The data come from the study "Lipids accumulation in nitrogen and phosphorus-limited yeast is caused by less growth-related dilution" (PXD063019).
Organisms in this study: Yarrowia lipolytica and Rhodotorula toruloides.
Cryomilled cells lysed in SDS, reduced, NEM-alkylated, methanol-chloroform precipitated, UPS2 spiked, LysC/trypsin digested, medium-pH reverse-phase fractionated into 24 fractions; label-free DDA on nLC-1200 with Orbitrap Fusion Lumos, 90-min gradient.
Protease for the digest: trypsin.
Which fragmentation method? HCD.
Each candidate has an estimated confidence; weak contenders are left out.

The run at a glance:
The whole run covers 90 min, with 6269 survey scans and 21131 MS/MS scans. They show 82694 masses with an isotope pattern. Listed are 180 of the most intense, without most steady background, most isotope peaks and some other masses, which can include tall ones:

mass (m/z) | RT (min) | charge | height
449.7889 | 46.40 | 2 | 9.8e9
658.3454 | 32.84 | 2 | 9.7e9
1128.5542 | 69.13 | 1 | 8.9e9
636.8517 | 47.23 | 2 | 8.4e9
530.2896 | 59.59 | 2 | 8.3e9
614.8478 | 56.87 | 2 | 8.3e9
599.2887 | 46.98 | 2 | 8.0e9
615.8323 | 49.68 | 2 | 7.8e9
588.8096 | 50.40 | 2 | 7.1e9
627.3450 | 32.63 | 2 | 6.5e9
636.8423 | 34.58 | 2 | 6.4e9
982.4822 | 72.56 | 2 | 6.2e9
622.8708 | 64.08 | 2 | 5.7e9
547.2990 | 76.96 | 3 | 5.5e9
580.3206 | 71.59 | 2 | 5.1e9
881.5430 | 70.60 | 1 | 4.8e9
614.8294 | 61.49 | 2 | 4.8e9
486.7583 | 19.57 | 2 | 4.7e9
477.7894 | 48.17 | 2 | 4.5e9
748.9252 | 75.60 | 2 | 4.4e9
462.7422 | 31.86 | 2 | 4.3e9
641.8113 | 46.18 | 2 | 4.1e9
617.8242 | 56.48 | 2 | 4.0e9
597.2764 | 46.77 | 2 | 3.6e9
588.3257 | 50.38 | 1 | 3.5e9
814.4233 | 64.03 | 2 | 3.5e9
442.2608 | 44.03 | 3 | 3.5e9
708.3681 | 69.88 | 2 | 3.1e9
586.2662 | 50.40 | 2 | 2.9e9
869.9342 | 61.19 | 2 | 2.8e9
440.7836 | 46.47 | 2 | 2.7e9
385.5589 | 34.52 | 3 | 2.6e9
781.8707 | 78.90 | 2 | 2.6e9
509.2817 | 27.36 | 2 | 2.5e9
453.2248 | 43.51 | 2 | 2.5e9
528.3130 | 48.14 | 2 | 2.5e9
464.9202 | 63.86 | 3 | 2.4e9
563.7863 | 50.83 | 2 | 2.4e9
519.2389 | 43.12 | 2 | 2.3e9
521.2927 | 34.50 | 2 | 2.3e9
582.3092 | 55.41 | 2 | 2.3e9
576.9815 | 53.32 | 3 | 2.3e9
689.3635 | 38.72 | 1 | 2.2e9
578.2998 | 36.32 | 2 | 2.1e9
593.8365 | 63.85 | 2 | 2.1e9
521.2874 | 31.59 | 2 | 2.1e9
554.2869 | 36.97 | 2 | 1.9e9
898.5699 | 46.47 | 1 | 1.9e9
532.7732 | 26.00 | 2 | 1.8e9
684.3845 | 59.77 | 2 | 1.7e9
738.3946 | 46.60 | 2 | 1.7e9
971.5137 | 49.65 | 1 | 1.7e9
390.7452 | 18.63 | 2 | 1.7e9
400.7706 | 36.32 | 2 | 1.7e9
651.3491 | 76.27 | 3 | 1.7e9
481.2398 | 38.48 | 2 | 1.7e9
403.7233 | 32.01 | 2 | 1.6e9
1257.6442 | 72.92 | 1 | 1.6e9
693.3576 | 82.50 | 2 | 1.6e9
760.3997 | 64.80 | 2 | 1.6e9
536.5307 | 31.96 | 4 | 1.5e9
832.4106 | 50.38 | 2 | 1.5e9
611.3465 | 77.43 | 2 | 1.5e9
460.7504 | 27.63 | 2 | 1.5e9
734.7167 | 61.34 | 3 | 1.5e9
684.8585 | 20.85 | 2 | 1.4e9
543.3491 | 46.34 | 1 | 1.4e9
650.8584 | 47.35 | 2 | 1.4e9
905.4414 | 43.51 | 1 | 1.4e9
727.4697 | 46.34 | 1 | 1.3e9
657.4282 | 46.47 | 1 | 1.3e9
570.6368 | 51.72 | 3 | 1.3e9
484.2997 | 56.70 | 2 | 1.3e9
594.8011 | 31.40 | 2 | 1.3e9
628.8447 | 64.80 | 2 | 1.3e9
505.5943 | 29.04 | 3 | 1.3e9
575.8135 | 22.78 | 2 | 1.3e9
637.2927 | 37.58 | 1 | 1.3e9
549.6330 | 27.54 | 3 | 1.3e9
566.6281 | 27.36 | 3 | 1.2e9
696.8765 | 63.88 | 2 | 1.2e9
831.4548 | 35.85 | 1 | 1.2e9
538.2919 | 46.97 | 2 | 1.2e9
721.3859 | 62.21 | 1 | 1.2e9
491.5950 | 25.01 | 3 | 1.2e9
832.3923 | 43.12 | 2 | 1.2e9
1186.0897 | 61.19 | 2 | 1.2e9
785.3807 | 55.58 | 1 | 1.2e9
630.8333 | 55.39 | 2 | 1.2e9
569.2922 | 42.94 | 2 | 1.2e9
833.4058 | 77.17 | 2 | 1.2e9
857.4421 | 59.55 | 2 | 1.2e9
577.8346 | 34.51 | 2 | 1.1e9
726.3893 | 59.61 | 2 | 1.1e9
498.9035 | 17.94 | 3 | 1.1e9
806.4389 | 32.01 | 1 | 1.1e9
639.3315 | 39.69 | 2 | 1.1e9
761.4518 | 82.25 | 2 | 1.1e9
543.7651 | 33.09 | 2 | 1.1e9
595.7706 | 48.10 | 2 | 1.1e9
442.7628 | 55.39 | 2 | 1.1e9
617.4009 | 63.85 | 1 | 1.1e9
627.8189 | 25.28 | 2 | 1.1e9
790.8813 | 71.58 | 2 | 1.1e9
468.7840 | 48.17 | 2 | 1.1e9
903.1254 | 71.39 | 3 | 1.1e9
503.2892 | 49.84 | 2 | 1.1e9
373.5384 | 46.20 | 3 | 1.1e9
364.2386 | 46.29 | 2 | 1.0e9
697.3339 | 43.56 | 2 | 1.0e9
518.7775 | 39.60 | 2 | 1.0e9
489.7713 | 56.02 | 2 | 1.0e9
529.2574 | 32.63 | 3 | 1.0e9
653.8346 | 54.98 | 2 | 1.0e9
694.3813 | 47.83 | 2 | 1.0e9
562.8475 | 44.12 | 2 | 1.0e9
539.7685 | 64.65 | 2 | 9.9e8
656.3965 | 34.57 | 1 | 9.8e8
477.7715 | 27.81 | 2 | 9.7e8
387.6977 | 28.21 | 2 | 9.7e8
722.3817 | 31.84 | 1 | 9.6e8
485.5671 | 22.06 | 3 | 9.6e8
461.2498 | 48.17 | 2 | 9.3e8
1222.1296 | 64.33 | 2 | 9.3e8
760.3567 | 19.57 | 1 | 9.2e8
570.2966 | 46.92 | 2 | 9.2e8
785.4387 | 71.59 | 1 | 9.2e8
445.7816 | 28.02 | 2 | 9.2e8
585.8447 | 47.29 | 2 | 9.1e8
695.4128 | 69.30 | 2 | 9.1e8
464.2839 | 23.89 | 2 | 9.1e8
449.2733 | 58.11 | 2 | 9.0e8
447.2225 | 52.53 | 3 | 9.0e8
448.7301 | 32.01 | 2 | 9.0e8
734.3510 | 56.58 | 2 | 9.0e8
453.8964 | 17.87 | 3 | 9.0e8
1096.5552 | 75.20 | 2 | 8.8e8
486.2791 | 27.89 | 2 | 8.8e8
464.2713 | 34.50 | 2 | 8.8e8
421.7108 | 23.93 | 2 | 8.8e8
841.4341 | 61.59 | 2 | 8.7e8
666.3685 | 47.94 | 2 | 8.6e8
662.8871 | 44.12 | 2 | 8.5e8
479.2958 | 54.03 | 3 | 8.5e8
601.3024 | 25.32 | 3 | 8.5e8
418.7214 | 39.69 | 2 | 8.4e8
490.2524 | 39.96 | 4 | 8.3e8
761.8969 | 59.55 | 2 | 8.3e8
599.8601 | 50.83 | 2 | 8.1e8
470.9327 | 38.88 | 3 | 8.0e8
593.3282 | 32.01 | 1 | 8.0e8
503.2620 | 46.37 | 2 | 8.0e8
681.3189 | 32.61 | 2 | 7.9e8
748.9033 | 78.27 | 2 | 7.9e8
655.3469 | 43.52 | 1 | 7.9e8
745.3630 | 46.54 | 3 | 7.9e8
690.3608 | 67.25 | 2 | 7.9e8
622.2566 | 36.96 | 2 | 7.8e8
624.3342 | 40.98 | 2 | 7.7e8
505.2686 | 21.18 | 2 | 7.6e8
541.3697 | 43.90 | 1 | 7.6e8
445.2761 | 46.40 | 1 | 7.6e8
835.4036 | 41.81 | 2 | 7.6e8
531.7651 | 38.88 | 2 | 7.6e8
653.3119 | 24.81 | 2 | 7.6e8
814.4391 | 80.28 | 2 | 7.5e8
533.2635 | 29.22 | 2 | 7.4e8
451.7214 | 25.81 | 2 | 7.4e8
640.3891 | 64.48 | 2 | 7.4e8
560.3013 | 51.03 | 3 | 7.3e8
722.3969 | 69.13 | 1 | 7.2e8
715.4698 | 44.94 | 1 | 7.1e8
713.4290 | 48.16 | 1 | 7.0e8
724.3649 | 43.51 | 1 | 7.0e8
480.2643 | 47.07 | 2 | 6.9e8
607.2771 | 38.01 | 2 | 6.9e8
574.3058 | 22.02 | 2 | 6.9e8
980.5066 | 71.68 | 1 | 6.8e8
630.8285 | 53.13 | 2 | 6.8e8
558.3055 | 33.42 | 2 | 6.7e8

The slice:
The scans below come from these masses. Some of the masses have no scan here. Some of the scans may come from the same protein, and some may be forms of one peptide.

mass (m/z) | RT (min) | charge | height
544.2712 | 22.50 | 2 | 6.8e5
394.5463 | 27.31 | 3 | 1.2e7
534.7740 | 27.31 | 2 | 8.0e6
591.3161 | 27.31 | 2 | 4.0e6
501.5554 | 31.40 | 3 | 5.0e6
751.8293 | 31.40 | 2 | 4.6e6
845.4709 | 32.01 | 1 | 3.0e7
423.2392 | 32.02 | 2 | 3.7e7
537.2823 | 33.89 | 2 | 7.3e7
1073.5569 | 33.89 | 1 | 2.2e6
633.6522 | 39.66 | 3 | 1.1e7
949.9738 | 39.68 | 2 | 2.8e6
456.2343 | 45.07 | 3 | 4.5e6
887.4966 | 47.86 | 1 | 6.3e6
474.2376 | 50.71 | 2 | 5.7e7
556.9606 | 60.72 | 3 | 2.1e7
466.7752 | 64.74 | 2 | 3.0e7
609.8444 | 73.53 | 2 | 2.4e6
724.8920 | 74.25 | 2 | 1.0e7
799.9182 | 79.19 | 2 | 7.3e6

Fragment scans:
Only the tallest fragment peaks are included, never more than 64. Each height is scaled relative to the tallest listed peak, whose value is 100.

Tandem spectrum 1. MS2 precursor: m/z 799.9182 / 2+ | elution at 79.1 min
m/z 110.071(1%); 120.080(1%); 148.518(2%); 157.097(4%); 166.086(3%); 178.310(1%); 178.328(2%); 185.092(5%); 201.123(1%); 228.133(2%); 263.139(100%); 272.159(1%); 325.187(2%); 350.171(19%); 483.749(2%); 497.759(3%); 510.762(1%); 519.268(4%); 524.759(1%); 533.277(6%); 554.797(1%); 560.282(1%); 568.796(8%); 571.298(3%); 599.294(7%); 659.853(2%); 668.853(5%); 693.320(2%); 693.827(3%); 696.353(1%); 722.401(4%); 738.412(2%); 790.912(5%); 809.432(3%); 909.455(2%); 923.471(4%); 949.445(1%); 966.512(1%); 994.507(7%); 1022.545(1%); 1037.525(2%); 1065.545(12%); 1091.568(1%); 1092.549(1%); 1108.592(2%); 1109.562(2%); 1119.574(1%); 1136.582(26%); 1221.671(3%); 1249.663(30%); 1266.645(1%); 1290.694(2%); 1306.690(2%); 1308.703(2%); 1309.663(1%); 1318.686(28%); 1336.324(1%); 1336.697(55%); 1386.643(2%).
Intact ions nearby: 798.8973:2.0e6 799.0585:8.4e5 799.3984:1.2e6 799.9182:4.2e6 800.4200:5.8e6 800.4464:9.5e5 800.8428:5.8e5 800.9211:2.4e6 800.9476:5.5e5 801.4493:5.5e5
Peak annotations:
- y1 +F, 166.086
- y2 +P, 263.139
- y3 +S, 350.171
- b2 +VQ, 228.133
- b5 +SFH, 599.294
- b6 +P, 696.353
- b7 +L, 809.432
- b8 +N, 923.471
- b9 +A, 994.507
- b9^2+, 497.759
- b10 +A, 1065.545
- b10^2+, 533.277
- b11 +A, 1136.582
- b11^2+, 568.796
- b12 +L, 1249.663
- b13 +S, 1336.697
- b13^2+, 668.853
- b10-17^2+, 524.759
- b11-17^2+, 560.282
- b13-18, 1318.686
- b13-18^2+, 659.853
- a5, 571.298
- a9, 966.512
- a11, 1108.592
- a12, 1221.671
- a13, 1308.703
- precursor-18^2+, 790.912
- internal-SP-28, 157.097
- internal-SP, 185.092
- internal-LS, 201.123
- internal-ALS, 272.159
- internal-PLN, 325.187
- imm(H), 110.071
- imm(F), 120.080
Assignment: VQSFHPLNAAALSPF
ID confidence: high, 99%
Source protein: THO complex subunit 1 transcription elongation factor-domain containing protein (FGENESH: predicted gene_10.96, A0A0K3CKD5)

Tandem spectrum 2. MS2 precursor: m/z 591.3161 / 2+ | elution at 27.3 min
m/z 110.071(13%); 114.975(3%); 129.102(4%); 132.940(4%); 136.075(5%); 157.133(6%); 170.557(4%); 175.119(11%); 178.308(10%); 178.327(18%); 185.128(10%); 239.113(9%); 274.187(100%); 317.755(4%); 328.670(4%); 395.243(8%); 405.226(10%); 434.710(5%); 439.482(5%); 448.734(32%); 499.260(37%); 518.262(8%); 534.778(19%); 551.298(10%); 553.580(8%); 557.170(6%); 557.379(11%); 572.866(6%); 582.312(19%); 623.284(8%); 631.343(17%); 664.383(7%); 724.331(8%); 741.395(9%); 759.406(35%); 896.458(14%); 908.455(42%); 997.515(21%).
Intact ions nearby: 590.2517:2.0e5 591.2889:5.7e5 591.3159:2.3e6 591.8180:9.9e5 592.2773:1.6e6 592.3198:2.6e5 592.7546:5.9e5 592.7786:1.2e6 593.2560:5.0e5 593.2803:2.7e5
Peak annotations:
- y1 +R, 175.119
- y2 +V, 274.187
- y4 +ED, 518.262
- y5 +L, 631.343
- y6 +Q, 759.406
- y7 +H, 896.458
- y7^2+, 448.734
- y8 +T, 997.515
- y8^2+, 499.260
- y9^2+ +A, 534.778
- b2 +IA, 185.128
- b5 +THQ, 551.298
- b6 +L, 664.383
- b8 +ED, 908.455
- y6-18, 741.395
- b4-18, 405.226
- a2, 157.133
- precursor-18^2+, 582.312
- internal-TH, 239.113
- imm(H), 110.071
Assignment: IATHQLEDVR
ID confidence: high, 99%
Source protein: Structural maintenance of chromosomes protein 4 (FGENESH: predicted gene_9.458, A0A0K3CPZ1)

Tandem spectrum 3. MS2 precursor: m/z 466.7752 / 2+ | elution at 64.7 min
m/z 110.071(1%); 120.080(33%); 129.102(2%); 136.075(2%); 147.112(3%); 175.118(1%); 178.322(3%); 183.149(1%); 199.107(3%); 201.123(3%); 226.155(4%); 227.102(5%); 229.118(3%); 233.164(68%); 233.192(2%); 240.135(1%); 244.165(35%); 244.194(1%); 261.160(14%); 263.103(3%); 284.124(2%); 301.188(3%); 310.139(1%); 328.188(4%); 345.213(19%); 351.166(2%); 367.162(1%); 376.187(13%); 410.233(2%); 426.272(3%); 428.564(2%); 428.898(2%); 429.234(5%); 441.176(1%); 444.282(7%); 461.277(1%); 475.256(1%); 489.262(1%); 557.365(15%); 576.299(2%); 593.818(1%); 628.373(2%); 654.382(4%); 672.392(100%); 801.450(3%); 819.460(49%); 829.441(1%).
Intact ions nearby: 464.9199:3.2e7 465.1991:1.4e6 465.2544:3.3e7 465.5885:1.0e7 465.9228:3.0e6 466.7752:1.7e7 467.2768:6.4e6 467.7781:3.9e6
Peak annotations:
- y1 +K, 147.112
- y2 +P, 244.165
- y3 +T, 345.213
- y4 +V, 444.282
- y5 +L, 557.365
- y6 +D, 672.392
- y7 +F, 819.460
- y7^2+, 410.233
- b2 +LF, 261.160
- b3 +D, 376.187
- y1-18, 129.102
- y2-18, 226.155
- y3-17, 328.188
- y4-18, 426.272
- y6-18, 654.382
- y7-18, 801.450
- a2, 233.164
- internal-TP, 199.107
- internal-VT, 201.123
- internal-DL, 229.118
- internal-FD, 263.103
- internal-DLVT, 429.234
- internal-FDLV, 475.256
- imm(F), 120.080
Assignment: LFDLVTPK
ID confidence: high, 99%
Source protein: Structural maintenance of chromosomes protein 4 (FGENESH: predicted gene_9.458, A0A0K3CPZ1)

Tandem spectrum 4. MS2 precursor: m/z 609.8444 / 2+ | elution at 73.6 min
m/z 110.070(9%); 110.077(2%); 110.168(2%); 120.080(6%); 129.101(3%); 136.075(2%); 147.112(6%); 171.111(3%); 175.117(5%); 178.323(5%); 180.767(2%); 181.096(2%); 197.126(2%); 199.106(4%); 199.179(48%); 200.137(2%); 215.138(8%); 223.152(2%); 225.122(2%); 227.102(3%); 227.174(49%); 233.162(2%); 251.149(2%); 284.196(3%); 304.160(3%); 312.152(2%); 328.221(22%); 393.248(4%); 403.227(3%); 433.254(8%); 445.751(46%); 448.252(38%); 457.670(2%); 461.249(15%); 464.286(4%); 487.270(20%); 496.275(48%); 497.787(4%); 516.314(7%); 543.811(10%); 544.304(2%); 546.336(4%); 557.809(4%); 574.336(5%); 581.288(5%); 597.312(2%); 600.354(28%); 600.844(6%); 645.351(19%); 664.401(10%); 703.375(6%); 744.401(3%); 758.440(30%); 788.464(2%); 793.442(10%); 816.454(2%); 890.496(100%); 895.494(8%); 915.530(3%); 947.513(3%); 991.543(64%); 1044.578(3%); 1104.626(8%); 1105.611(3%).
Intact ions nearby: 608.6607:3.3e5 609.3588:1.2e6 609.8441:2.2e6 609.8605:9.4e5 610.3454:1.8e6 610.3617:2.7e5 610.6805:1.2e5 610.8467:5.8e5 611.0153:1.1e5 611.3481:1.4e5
Peak annotations:
- y1 +R, 175.117
- y2 +E, 304.160
- y3 +V, 403.227
- y4 +L, 516.314
- y5 +E, 645.351
- y6 +L, 758.440
- y7 +H, 895.494
- y7^2+, 448.252
- y8^2+ +V, 497.787
- b2 +(-17.03)-QL, 225.122
- b4 +VH, 461.249
- b5 +L, 574.336
- b6 +E, 703.375
- b7 +L, 816.454
- b8 +V, 915.530
- b9 +E, 1044.578
- a2, 197.126
- a4, 433.254
- a5, 546.336
- a7, 788.464
- precursor-18^2+, 600.844
- imm(H), 110.070
Assignment: (-17.03)-QLVHLELVER
ID confidence: high, 99%
Source protein: Condensin complex subunit 1 (FGENESH: predicted gene_18.102, A0A0K3CST1)
Probably co-isolated: ILTPESLAFVK [z=2] - y1 147.112, b2 227.174, b3 328.221, y3 393.248, y4 464.286, y6 664.401, y7 793.442, y8 890.496, y9 991.543, y10 1104.626

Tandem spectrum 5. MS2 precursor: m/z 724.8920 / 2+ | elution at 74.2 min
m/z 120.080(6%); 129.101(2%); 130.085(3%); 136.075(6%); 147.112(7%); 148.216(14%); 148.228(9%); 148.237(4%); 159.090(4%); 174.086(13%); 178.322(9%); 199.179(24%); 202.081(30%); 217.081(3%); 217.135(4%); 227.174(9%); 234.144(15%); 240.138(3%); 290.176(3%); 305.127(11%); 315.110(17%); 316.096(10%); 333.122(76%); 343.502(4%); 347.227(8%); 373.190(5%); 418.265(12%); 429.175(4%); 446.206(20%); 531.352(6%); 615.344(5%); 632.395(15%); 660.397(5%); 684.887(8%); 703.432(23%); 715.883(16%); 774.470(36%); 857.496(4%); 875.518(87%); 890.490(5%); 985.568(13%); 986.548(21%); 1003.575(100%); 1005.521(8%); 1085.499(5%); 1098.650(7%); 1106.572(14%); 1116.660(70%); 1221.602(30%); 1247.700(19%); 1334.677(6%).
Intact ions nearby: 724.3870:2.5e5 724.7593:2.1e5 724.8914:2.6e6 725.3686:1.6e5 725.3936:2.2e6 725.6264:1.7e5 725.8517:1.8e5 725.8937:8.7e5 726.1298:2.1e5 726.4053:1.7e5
Peak annotations:
- y1 +K, 147.112
- y2 +S, 234.144
- y3 +L, 347.227
- y4 +A, 418.265
- y5 +L, 531.352
- y6 +T, 632.395
- y7 +A, 703.432
- y8 +A, 774.470
- y9 +T, 875.518
- y10 +Q, 1003.575
- y11 +L, 1116.660
- y12 +M, 1247.700
- b2 +NS, 202.081
- b3 +M, 333.122
- b4 +L, 446.206
- y1-18, 129.101
- y1-17, 130.085
- y10-18, 985.568
- y10-17, 986.548
- y11-18, 1098.650
- y12-18^2+, 615.344
- b3-18, 315.110
- b3-17, 316.096
- b4-17, 429.175
- a2, 174.086
- a3, 305.127
- precursor-18^2+, 715.883
- internal-MLQ, 373.190
Assignment: NSMLQTAATLALSK
ID confidence: high, 99%
Source protein: Condensin complex subunit 1 (FGENESH: predicted gene_18.102, A0A0K3CST1)

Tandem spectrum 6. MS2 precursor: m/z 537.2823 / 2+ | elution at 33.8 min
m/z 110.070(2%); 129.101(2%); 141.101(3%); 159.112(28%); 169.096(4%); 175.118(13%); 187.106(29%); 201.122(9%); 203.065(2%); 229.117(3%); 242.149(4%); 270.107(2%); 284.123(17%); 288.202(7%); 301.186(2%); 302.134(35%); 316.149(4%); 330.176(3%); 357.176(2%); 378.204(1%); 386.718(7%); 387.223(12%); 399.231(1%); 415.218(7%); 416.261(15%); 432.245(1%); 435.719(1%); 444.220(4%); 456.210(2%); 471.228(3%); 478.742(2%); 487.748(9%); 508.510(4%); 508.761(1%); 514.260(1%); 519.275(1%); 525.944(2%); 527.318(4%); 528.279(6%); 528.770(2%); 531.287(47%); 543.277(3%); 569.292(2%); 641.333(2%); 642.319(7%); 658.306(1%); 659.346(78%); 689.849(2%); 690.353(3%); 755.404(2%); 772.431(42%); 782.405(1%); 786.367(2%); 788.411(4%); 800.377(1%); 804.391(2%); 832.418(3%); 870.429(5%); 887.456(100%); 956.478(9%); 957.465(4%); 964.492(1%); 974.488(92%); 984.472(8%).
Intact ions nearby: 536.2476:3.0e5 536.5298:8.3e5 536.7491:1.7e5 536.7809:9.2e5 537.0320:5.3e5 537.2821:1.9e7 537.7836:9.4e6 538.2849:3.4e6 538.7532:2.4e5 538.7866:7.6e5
Peak annotations:
- y1 +R, 175.118
- y2 +I, 288.202
- y3 +Q, 416.261
- y4 +D, 531.287
- y5 +Q, 659.346
- y5^2+, 330.176
- y6 +L, 772.431
- y6^2+, 386.718
- y7 +D, 887.456
- y8 +S, 974.488
- y8^2+, 487.748
- b2 +VS, 187.106
- b3 +D, 302.134
- b4 +L, 415.218
- b5 +Q, 543.277
- b6 +D, 658.306
- b7 +Q, 786.367
- y3-17, 399.231
- y4-17, 514.260
- y5-18, 641.333
- y5-17, 642.319
- y6-17, 755.404
- y6-17^2+, 378.204
- y7-17, 870.429
- y7-17^2+, 435.719
- y8-18, 956.478
- y8-17, 957.465
- y8-18^2+, 478.742
- b2-18, 169.096
- b3-18, 284.123
- a2, 159.112
- a4, 387.223
- precursor-18^2+, 528.279
- precursor-17^2+, 528.770
- internal-DL-28, 201.122
- internal-SD, 203.065
- internal-DL, 229.117
- internal-LQ, 242.149
- internal-SDL, 316.149
- internal-DLQ, 357.176
Assignment: VSDLQDQIR
ID confidence: high, 99%
Source protein: Structural maintenance of chromosomes protein 4 (FGENESH: predicted gene_9.458, A0A0K3CPZ1)

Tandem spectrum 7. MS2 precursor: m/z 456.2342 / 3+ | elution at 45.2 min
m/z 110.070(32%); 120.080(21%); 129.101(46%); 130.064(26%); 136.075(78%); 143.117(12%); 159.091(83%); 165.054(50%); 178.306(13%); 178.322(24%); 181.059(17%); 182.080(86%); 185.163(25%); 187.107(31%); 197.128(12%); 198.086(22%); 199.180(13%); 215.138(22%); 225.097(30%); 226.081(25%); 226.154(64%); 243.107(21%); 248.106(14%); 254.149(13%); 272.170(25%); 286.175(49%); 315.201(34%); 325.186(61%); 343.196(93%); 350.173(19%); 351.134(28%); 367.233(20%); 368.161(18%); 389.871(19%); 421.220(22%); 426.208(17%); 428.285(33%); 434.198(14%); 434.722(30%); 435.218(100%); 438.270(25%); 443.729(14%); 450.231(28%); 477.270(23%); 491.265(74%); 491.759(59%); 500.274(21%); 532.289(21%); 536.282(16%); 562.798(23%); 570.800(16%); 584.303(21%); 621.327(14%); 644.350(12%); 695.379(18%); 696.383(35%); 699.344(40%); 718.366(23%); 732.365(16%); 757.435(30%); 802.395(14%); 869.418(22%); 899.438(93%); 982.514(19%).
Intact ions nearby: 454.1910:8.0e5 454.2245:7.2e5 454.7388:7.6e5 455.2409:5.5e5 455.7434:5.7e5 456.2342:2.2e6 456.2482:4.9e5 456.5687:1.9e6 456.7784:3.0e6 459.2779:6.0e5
Peak annotations:
- y1 +Y, 182.080
- y2 +W, 368.161
- y6, 802.395
- y7 +P, 899.438
- y7^2+, 450.231
- y9^2+ +PK, 562.798
- b2 +QN, 243.107
- b8^2+, 443.729
- b9^2+ +L, 500.274
- b2-18, 225.097
- b2-17, 226.081
- b6-18, 644.350
- b7-17, 732.365
- b8-17, 869.418
- b8-18^2+, 434.722
- b8-17^2+, 435.218
- b9-17, 982.514
- b9-18^2+, 491.265
- b9-17^2+, 491.759
- b10-18^2+, 584.303
- internal-PK, 226.154
- internal-PPSHL, 532.289
- internal-PPSHLW, 718.366
- imm(H), 110.070
- imm(Y), 136.075
- imm(W), 159.091
Assignment: QNPKPPSHLWY
ID confidence: high, 99%
Source protein: Ribosomal protein S9/S16-domain containing protein (FGENESH: predicted gene_3.396, A0A0K3C8M3)

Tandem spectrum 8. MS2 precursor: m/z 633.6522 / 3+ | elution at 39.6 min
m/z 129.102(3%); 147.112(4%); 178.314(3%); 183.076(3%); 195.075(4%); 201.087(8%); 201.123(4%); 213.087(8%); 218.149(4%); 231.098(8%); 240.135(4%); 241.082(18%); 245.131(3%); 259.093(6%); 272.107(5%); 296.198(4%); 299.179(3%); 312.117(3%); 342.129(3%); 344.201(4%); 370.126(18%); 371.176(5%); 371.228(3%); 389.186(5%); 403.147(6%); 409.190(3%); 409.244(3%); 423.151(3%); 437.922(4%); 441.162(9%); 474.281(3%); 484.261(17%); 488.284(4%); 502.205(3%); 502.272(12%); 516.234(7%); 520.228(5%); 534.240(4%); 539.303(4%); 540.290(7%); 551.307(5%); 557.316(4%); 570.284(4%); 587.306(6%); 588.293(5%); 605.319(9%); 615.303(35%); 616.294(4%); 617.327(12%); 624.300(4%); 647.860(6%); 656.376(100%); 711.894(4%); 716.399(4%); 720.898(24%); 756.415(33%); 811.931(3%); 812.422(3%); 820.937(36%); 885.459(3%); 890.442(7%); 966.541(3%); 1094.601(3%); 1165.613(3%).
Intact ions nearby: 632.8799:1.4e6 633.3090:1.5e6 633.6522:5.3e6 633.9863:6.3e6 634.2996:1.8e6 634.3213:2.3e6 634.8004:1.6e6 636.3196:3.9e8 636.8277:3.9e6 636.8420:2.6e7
Peak annotations:
- y1 +K, 147.112
- y2 +A, 218.149
- y5 +AAQ, 488.284
- y6 +E, 617.327
- y7 +V, 716.399
- y10^2+ +RQT, 551.307
- y12^2+ +PI, 656.376
- y13^2+ +E, 720.898
- y14^2+ +A, 756.415
- y15^2+ +E, 820.937
- y16^2+ +E, 885.459
- b2 +EE, 259.093
- y1-18, 129.102
- y2-17, 201.123
- y12-17^2+, 647.860
- y13-18^2+, 711.894
- y15-18^2+, 811.931
- y15-17^2+, 812.422
- b2-18, 241.082
- b3-18, 370.126
- b4-18, 441.162
- a2, 231.098
- internal-EA-18, 183.076
- internal-EA, 201.087
Assignment: EEEAEPIRQTVEAAQAK
ID confidence: high, 99%
Source protein: Structural maintenance of chromosomes protein 4 (FGENESH: predicted gene_9.458, A0A0K3CPZ1)

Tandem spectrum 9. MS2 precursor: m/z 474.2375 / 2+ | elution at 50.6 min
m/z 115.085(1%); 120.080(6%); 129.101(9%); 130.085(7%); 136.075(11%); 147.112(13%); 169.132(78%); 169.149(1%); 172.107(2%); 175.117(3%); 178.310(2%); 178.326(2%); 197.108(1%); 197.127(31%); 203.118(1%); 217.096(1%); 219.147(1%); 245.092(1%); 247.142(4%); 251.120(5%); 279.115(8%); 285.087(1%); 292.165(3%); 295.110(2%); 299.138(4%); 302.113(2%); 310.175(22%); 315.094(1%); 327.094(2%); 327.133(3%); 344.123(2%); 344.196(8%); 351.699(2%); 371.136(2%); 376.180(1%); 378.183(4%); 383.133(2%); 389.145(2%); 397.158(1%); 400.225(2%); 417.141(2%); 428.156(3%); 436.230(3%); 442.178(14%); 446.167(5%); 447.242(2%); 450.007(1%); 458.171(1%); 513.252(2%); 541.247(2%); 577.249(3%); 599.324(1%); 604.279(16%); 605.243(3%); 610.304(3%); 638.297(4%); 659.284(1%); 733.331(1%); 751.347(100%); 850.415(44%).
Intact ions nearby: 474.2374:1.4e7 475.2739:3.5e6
Peak annotations:
- y1 +K, 147.112
- y2 +Y, 310.175
- y4 +MY, 604.279
- y5 +F, 751.347
- y5^2+, 376.180
- y6 +V, 850.415
- b2 +PV, 197.127
- b3 +F, 344.196
- b5 +MY, 638.297
- y1-18, 129.101
- y1-17, 130.085
- y2-18, 292.165
- a2, 169.132
- a5, 610.304
- internal-VF-28, 219.147
- internal-VF, 247.142
- internal-FM-28, 251.120
- internal-FM, 279.115
- internal-MY, 295.110
- internal-YY-28, 299.138
- internal-YY, 327.133
- internal-VFM, 378.183
- internal-FMY, 442.178
- internal-MYY, 458.171
- internal-VFMY, 541.247
- internal-FMYY, 605.243
- imm(F), 120.080
- imm(Y), 136.075
Assignment: PVFMYYK
ID confidence: fairly high, 95%
Source protein: RHTO0S02e15654g1_1 (RHTO0S_02e15654g, A0A061AIV6)

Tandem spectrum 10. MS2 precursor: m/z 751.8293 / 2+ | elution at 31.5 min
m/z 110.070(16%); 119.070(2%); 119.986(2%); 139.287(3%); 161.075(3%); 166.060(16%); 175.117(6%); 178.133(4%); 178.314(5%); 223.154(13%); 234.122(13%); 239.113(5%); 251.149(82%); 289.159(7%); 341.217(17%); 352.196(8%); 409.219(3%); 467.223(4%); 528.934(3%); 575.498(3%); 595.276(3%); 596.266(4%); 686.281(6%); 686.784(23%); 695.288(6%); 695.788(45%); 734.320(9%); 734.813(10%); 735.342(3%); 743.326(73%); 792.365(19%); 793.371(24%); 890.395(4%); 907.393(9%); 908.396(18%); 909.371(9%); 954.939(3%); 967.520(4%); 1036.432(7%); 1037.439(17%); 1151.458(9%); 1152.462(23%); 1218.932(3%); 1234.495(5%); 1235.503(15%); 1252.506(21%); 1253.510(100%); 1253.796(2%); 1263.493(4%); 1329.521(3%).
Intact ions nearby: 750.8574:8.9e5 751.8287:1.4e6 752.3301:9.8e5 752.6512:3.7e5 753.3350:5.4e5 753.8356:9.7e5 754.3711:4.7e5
Peak annotations:
- y1 +R, 175.117
- y3 +AY, 409.219
- y5 +YY, 735.342
- y6 +G, 792.365
- y7 +N(+0.98), 907.393
- y8 +E, 1036.432
- y9 +D, 1151.458
- y10 +T, 1252.506
- y11^2+ +H, 695.288
- b2 +LH, 251.149
- b3 +T, 352.196
- b4 +D, 467.223
- b5 +E, 596.266
- y10-18, 1234.495
- y11-18^2+, 686.281
- a2, 223.154
- internal-HT, 239.113
- imm(H), 110.070
Assignment: LHTDEN(+0.98)GYYAYR
ID confidence: high, 99%
Source protein: Intradiol ring-cleavage dioxygenase (AAT19DRAFT_12306, A0A2T0AFV7)

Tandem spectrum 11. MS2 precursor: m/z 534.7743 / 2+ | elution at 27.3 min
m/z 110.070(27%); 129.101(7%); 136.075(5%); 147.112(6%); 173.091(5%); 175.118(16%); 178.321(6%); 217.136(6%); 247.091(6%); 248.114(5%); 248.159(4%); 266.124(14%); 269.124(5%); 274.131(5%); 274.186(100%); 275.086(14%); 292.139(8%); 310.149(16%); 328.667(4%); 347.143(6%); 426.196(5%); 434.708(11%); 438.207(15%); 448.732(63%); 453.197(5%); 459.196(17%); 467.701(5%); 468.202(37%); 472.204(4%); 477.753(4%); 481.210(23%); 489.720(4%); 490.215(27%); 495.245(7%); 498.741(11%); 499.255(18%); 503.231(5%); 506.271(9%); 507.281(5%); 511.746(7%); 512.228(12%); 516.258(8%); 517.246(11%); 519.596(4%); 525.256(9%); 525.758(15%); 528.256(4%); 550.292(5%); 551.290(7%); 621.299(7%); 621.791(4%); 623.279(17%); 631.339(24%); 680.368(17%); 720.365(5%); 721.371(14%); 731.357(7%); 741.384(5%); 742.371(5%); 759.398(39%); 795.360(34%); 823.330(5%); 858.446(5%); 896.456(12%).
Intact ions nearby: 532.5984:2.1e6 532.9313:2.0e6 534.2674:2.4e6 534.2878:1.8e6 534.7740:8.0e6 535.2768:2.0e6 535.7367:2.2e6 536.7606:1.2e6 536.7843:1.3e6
Compared with scan 2, this peptide measures about 113.08 Da lighter. The two peak together, so the shorter may have broken off the longer in the ion source. Shared peaks include that scan's y1, y2, y5, y6, y7, y7^2+ and y8^2+. Moved by the same mass: scan 2's b5 to 438.207 (b4 here), b6 to 551.290 (b5 here), b8 to 795.360 (b7 here).
Peak annotations:
- y1 +R, 175.118
- y2 +V, 274.186
- y5 +LED, 631.339
- y6 +Q, 759.398
- y7 +H, 896.456
- y7^2+, 448.732
- y8^2+ +T, 499.255
- b2 +AT, 173.091
- b3 +H, 310.149
- b4 +Q, 438.207
- b5 +L, 551.290
- b7 +ED, 795.360
- y6-18, 741.384
- y6-17, 742.371
- b3-18, 292.139
- internal-HQ, 266.124
- imm(H), 110.070
Assignment: ATHQLEDVR
ID confidence: high, 99%
Source protein: Structural maintenance of chromosomes protein 4 (FGENESH: predicted gene_9.458, A0A0K3CPZ1)

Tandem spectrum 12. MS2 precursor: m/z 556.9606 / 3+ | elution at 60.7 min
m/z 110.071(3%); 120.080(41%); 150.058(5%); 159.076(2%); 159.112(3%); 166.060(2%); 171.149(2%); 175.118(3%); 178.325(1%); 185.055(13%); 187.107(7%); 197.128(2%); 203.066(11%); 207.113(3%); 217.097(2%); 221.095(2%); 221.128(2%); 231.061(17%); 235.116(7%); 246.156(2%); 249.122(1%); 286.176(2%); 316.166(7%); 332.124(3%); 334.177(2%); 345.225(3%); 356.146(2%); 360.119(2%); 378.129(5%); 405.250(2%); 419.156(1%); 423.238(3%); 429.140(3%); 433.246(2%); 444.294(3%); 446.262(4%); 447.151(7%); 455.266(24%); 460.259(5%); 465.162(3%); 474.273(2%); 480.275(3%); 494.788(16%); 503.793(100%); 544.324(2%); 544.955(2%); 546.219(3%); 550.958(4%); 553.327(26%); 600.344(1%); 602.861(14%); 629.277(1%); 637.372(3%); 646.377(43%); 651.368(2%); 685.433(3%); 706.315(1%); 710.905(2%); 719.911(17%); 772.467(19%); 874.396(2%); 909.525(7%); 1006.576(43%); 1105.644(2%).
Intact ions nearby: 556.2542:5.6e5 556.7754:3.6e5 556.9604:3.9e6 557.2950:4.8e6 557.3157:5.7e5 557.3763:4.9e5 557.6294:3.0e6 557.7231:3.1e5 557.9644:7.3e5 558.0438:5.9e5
Peak annotations:
- y1 +R, 175.118
- y2 +A, 246.156
- y3 +V, 345.225
- y4 +V, 444.294
- y6 +QL, 685.433
- y7 +S, 772.467
- y8 +H, 909.525
- y8^2+, 455.266
- y9 +P, 1006.576
- y9^2+, 503.793
- y10 +V, 1105.644
- y10^2+, 553.327
- y11^2+ +V, 602.861
- y12^2+ +S, 646.377
- y13^2+ +F, 719.911
- y13^3+, 480.275
- b2 +DD, 231.061
- b3 +F, 378.129
- b4 +S, 465.162
- y8-18^2+, 446.262
- y9-18^2+, 494.788
- y10-18^2+, 544.324
- y12-18^2+, 637.372
- y13-18^2+, 710.905
- b3-18, 360.119
- b4-18, 447.151
- b5-18, 546.219
- a2, 203.066
- precursor-18^3+, 550.958
- internal-SV-28, 159.112
- internal-SV, 187.107
- internal-VP, 197.128
- internal-SVV, 286.176
- internal-FSV-18, 316.166
- internal-FSV, 334.177
- internal-FSVV, 433.246
- imm(H), 110.071
- imm(F), 120.080
Assignment: DDFSVVPHSQLVVAR
ID confidence: high, 99%
Source protein: Structural maintenance of chromosomes protein 4 (FGENESH: predicted gene_9.458, A0A0K3CPZ1)

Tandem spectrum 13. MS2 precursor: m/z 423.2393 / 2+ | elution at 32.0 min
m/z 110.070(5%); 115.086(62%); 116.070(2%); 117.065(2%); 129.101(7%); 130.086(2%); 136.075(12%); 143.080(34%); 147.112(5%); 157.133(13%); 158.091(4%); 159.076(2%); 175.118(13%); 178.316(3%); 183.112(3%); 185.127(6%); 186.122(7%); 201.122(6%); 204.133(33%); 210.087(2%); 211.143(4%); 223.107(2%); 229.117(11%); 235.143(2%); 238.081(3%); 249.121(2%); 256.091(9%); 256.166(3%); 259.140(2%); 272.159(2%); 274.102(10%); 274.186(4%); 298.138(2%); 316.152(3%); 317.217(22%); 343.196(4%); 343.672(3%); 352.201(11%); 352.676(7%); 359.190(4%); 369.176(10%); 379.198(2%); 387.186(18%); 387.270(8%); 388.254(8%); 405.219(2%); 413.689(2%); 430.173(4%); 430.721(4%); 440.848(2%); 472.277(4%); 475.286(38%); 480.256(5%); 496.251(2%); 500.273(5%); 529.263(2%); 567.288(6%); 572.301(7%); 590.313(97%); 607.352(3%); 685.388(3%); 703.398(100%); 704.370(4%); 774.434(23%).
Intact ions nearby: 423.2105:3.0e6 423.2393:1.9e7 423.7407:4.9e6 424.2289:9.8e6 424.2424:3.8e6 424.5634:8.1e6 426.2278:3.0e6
Peak annotations:
- y1 +K, 147.112
- y2 +G, 204.133
- y3 +I, 317.217
- y4 +A, 388.254
- y5 +S, 475.286
- y6 +D, 590.313
- y7 +L, 703.398
- y7^2+, 352.201
- y8 +A, 774.434
- b2 +AA, 143.080
- b3 +L, 256.166
- b6 +DSA, 529.263
- y1-18, 129.101
- y1-17, 130.086
- y2-18, 186.122
- y6-18, 572.301
- y7-18, 685.388
- y7-18^2+, 343.196
- a2, 115.086
- internal-AL-28, 157.133
- internal-SA, 159.076
- internal-AL, 185.127
- internal-LD-28, 201.122
- internal-LD, 229.117
- internal-DSA-18, 256.091
- internal-SAI, 272.159
- internal-DSA, 274.102
- internal-LDS-18, 298.138
- internal-LDS, 316.152
- internal-ALDS, 387.186
Assignment: AALDSAIGK
ID confidence: high, 99%
Source protein: Zn(2)-C6 fungal-type domain-containing protein (AAT19DRAFT_9164, A0A2T0AJC4)

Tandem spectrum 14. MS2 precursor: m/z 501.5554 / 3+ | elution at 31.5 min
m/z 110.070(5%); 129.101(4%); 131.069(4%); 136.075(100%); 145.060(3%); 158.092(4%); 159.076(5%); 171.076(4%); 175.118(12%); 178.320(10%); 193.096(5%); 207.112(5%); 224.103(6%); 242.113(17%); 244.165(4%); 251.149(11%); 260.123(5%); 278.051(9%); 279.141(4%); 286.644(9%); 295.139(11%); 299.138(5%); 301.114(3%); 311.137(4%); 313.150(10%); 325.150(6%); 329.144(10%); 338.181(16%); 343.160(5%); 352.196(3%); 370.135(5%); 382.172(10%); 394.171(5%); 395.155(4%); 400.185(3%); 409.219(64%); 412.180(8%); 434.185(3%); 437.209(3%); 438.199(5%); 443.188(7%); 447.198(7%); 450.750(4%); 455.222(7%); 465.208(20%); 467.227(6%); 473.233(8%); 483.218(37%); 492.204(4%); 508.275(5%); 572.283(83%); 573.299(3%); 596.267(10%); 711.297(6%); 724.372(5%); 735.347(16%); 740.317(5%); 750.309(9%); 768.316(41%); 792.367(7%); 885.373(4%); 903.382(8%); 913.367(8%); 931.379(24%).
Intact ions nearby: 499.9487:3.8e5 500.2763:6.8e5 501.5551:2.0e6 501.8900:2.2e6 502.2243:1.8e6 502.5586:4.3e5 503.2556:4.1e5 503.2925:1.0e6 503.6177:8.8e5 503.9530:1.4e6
The same neutral mass as scan 10, at another charge and at about the same time. The peaks in common include scan 10's b2, b3, b4, b5, y1, y3, y5 and y6.
Peak annotations:
- y1 +R, 175.118
- y2 +Y, 338.181
- y3 +A, 409.219
- y4 +Y, 572.283
- y4^2+, 286.644
- y5 +Y, 735.347
- y6 +G, 792.367
- b2 +LH, 251.149
- b3 +T, 352.196
- b4 +D, 467.227
- b5 +E, 596.267
- b6 +N(+0.98), 711.297
- b7 +G, 768.316
- b8 +Y, 931.379
- y1-17, 158.092
- b7-18, 750.309
- b8-18, 913.367
- a7, 740.317
- a8, 903.382
- imm(H), 110.070
- imm(Y), 136.075
Assignment: LHTDEN(+0.98)GYYAYR
ID confidence: high, 98%
Source protein: Intradiol ring-cleavage dioxygenase (AAT19DRAFT_12306, A0A2T0AFV7)

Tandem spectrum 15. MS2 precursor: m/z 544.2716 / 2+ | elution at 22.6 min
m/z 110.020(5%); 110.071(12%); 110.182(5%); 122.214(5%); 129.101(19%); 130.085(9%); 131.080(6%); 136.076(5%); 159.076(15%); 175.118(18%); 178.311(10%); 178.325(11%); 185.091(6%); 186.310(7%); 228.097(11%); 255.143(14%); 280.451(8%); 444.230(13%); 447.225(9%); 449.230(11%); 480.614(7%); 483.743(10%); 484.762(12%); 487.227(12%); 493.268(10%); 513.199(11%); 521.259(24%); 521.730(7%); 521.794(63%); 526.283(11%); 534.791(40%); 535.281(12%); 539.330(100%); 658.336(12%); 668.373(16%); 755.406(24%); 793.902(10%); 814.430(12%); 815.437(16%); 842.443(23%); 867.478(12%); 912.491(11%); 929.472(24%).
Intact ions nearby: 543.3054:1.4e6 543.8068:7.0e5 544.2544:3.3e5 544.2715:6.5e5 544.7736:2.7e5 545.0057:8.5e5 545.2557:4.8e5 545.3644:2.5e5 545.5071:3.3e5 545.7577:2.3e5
Peak annotations:
- y1 +R, 175.118
- y5, 539.330
- y6 +E, 668.373
- y7 +S, 755.406
- y8 +S, 842.443
- y9 +S, 929.472
- b2 +AS, 159.076
- b3-18, 228.097
- a2, 131.080
Assignment: ASSSSEPPIGR
ID confidence: high, 99%
Source protein: Ribosomal protein S9/S16-domain containing protein (FGENESH: predicted gene_3.396, A0A0K3C8M3)

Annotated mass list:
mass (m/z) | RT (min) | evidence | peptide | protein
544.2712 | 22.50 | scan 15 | ASSSSEPPIGR | Ribosomal protein S9/S16-domain containing protein (A0A0K3C8M3)
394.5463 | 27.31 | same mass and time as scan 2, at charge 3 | IATHQLEDVR | Structural maintenance of chromosomes protein 4 (A0A0K3CPZ1)
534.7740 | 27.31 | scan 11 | ATHQLEDVR | Structural maintenance of chromosomes protein 4 (A0A0K3CPZ1)
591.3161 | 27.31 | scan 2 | IATHQLEDVR | Structural maintenance of chromosomes protein 4 (A0A0K3CPZ1)
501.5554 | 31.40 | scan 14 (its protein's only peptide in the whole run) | LHTDEN(+0.98)GYYAYR | Intradiol ring-cleavage dioxygenase (A0A2T0AFV7) (rests on one peptide)
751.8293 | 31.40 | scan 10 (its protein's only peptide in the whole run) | LHTDEN(+0.98)GYYAYR | Intradiol ring-cleavage dioxygenase (A0A2T0AFV7) (rests on one peptide)
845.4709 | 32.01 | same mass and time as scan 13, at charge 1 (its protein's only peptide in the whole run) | AALDSAIGK | Zn(2)-C6 fungal-type domain-containing protein (A0A2T0AJC4) (rests on one peptide)
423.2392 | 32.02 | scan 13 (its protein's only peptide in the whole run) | AALDSAIGK | Zn(2)-C6 fungal-type domain-containing protein (A0A2T0AJC4) (rests on one peptide)
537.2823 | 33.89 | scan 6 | VSDLQDQIR | Structural maintenance of chromosomes protein 4 (A0A0K3CPZ1)
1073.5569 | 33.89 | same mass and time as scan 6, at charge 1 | VSDLQDQIR | Structural maintenance of chromosomes protein 4 (A0A0K3CPZ1)
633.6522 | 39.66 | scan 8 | EEEAEPIRQTVEAAQAK | Structural maintenance of chromosomes protein 4 (A0A0K3CPZ1)
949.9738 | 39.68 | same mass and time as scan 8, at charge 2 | EEEAEPIRQTVEAAQAK | Structural maintenance of chromosomes protein 4 (A0A0K3CPZ1)
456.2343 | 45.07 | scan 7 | QNPKPPSHLWY | Ribosomal protein S9/S16-domain containing protein (A0A0K3C8M3)
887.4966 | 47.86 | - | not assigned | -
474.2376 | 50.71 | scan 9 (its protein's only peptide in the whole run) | PVFMYYK | RHTO0S02e15654g1_1 (A0A061AIV6) (rests on one peptide)
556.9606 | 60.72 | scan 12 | DDFSVVPHSQLVVAR | Structural maintenance of chromosomes protein 4 (A0A0K3CPZ1)
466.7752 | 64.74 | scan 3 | LFDLVTPK | Structural maintenance of chromosomes protein 4 (A0A0K3CPZ1)
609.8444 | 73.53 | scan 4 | (-17.03)-QLVHLELVER | Condensin complex subunit 1 (A0A0K3CST1)
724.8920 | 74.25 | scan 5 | NSMLQTAATLALSK | Condensin complex subunit 1 (A0A0K3CST1)
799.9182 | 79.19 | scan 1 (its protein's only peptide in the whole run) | VQSFHPLNAAALSPF | THO complex subunit 1 transcription elongation factor-domain containing protein (A0A0K3CKD5) (rests on one peptide)

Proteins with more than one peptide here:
- Scans 2, 3, 6, 8, 11 and 12: 6 peptides of Structural maintenance of chromosomes protein 4 (FGENESH: predicted gene_9.458, A0A0K3CPZ1). These scans cover residues 557-571, 885-894, 1076-1083, 1292-1300 and 1352-1368 of its 1719 residues.
- Scans 4 and 5: 2 peptides of Condensin complex subunit 1 (FGENESH: predicted gene_18.102, A0A0K3CST1). These scans cover residues 1003-1012 and 1085-1098 of its 1400 residues.
- Scans 7 and 15: 2 peptides of Ribosomal protein S9/S16-domain containing protein (FGENESH: predicted gene_3.396, A0A0K3C8M3). These scans cover residues 48-58 and 273-283 of its 399 residues.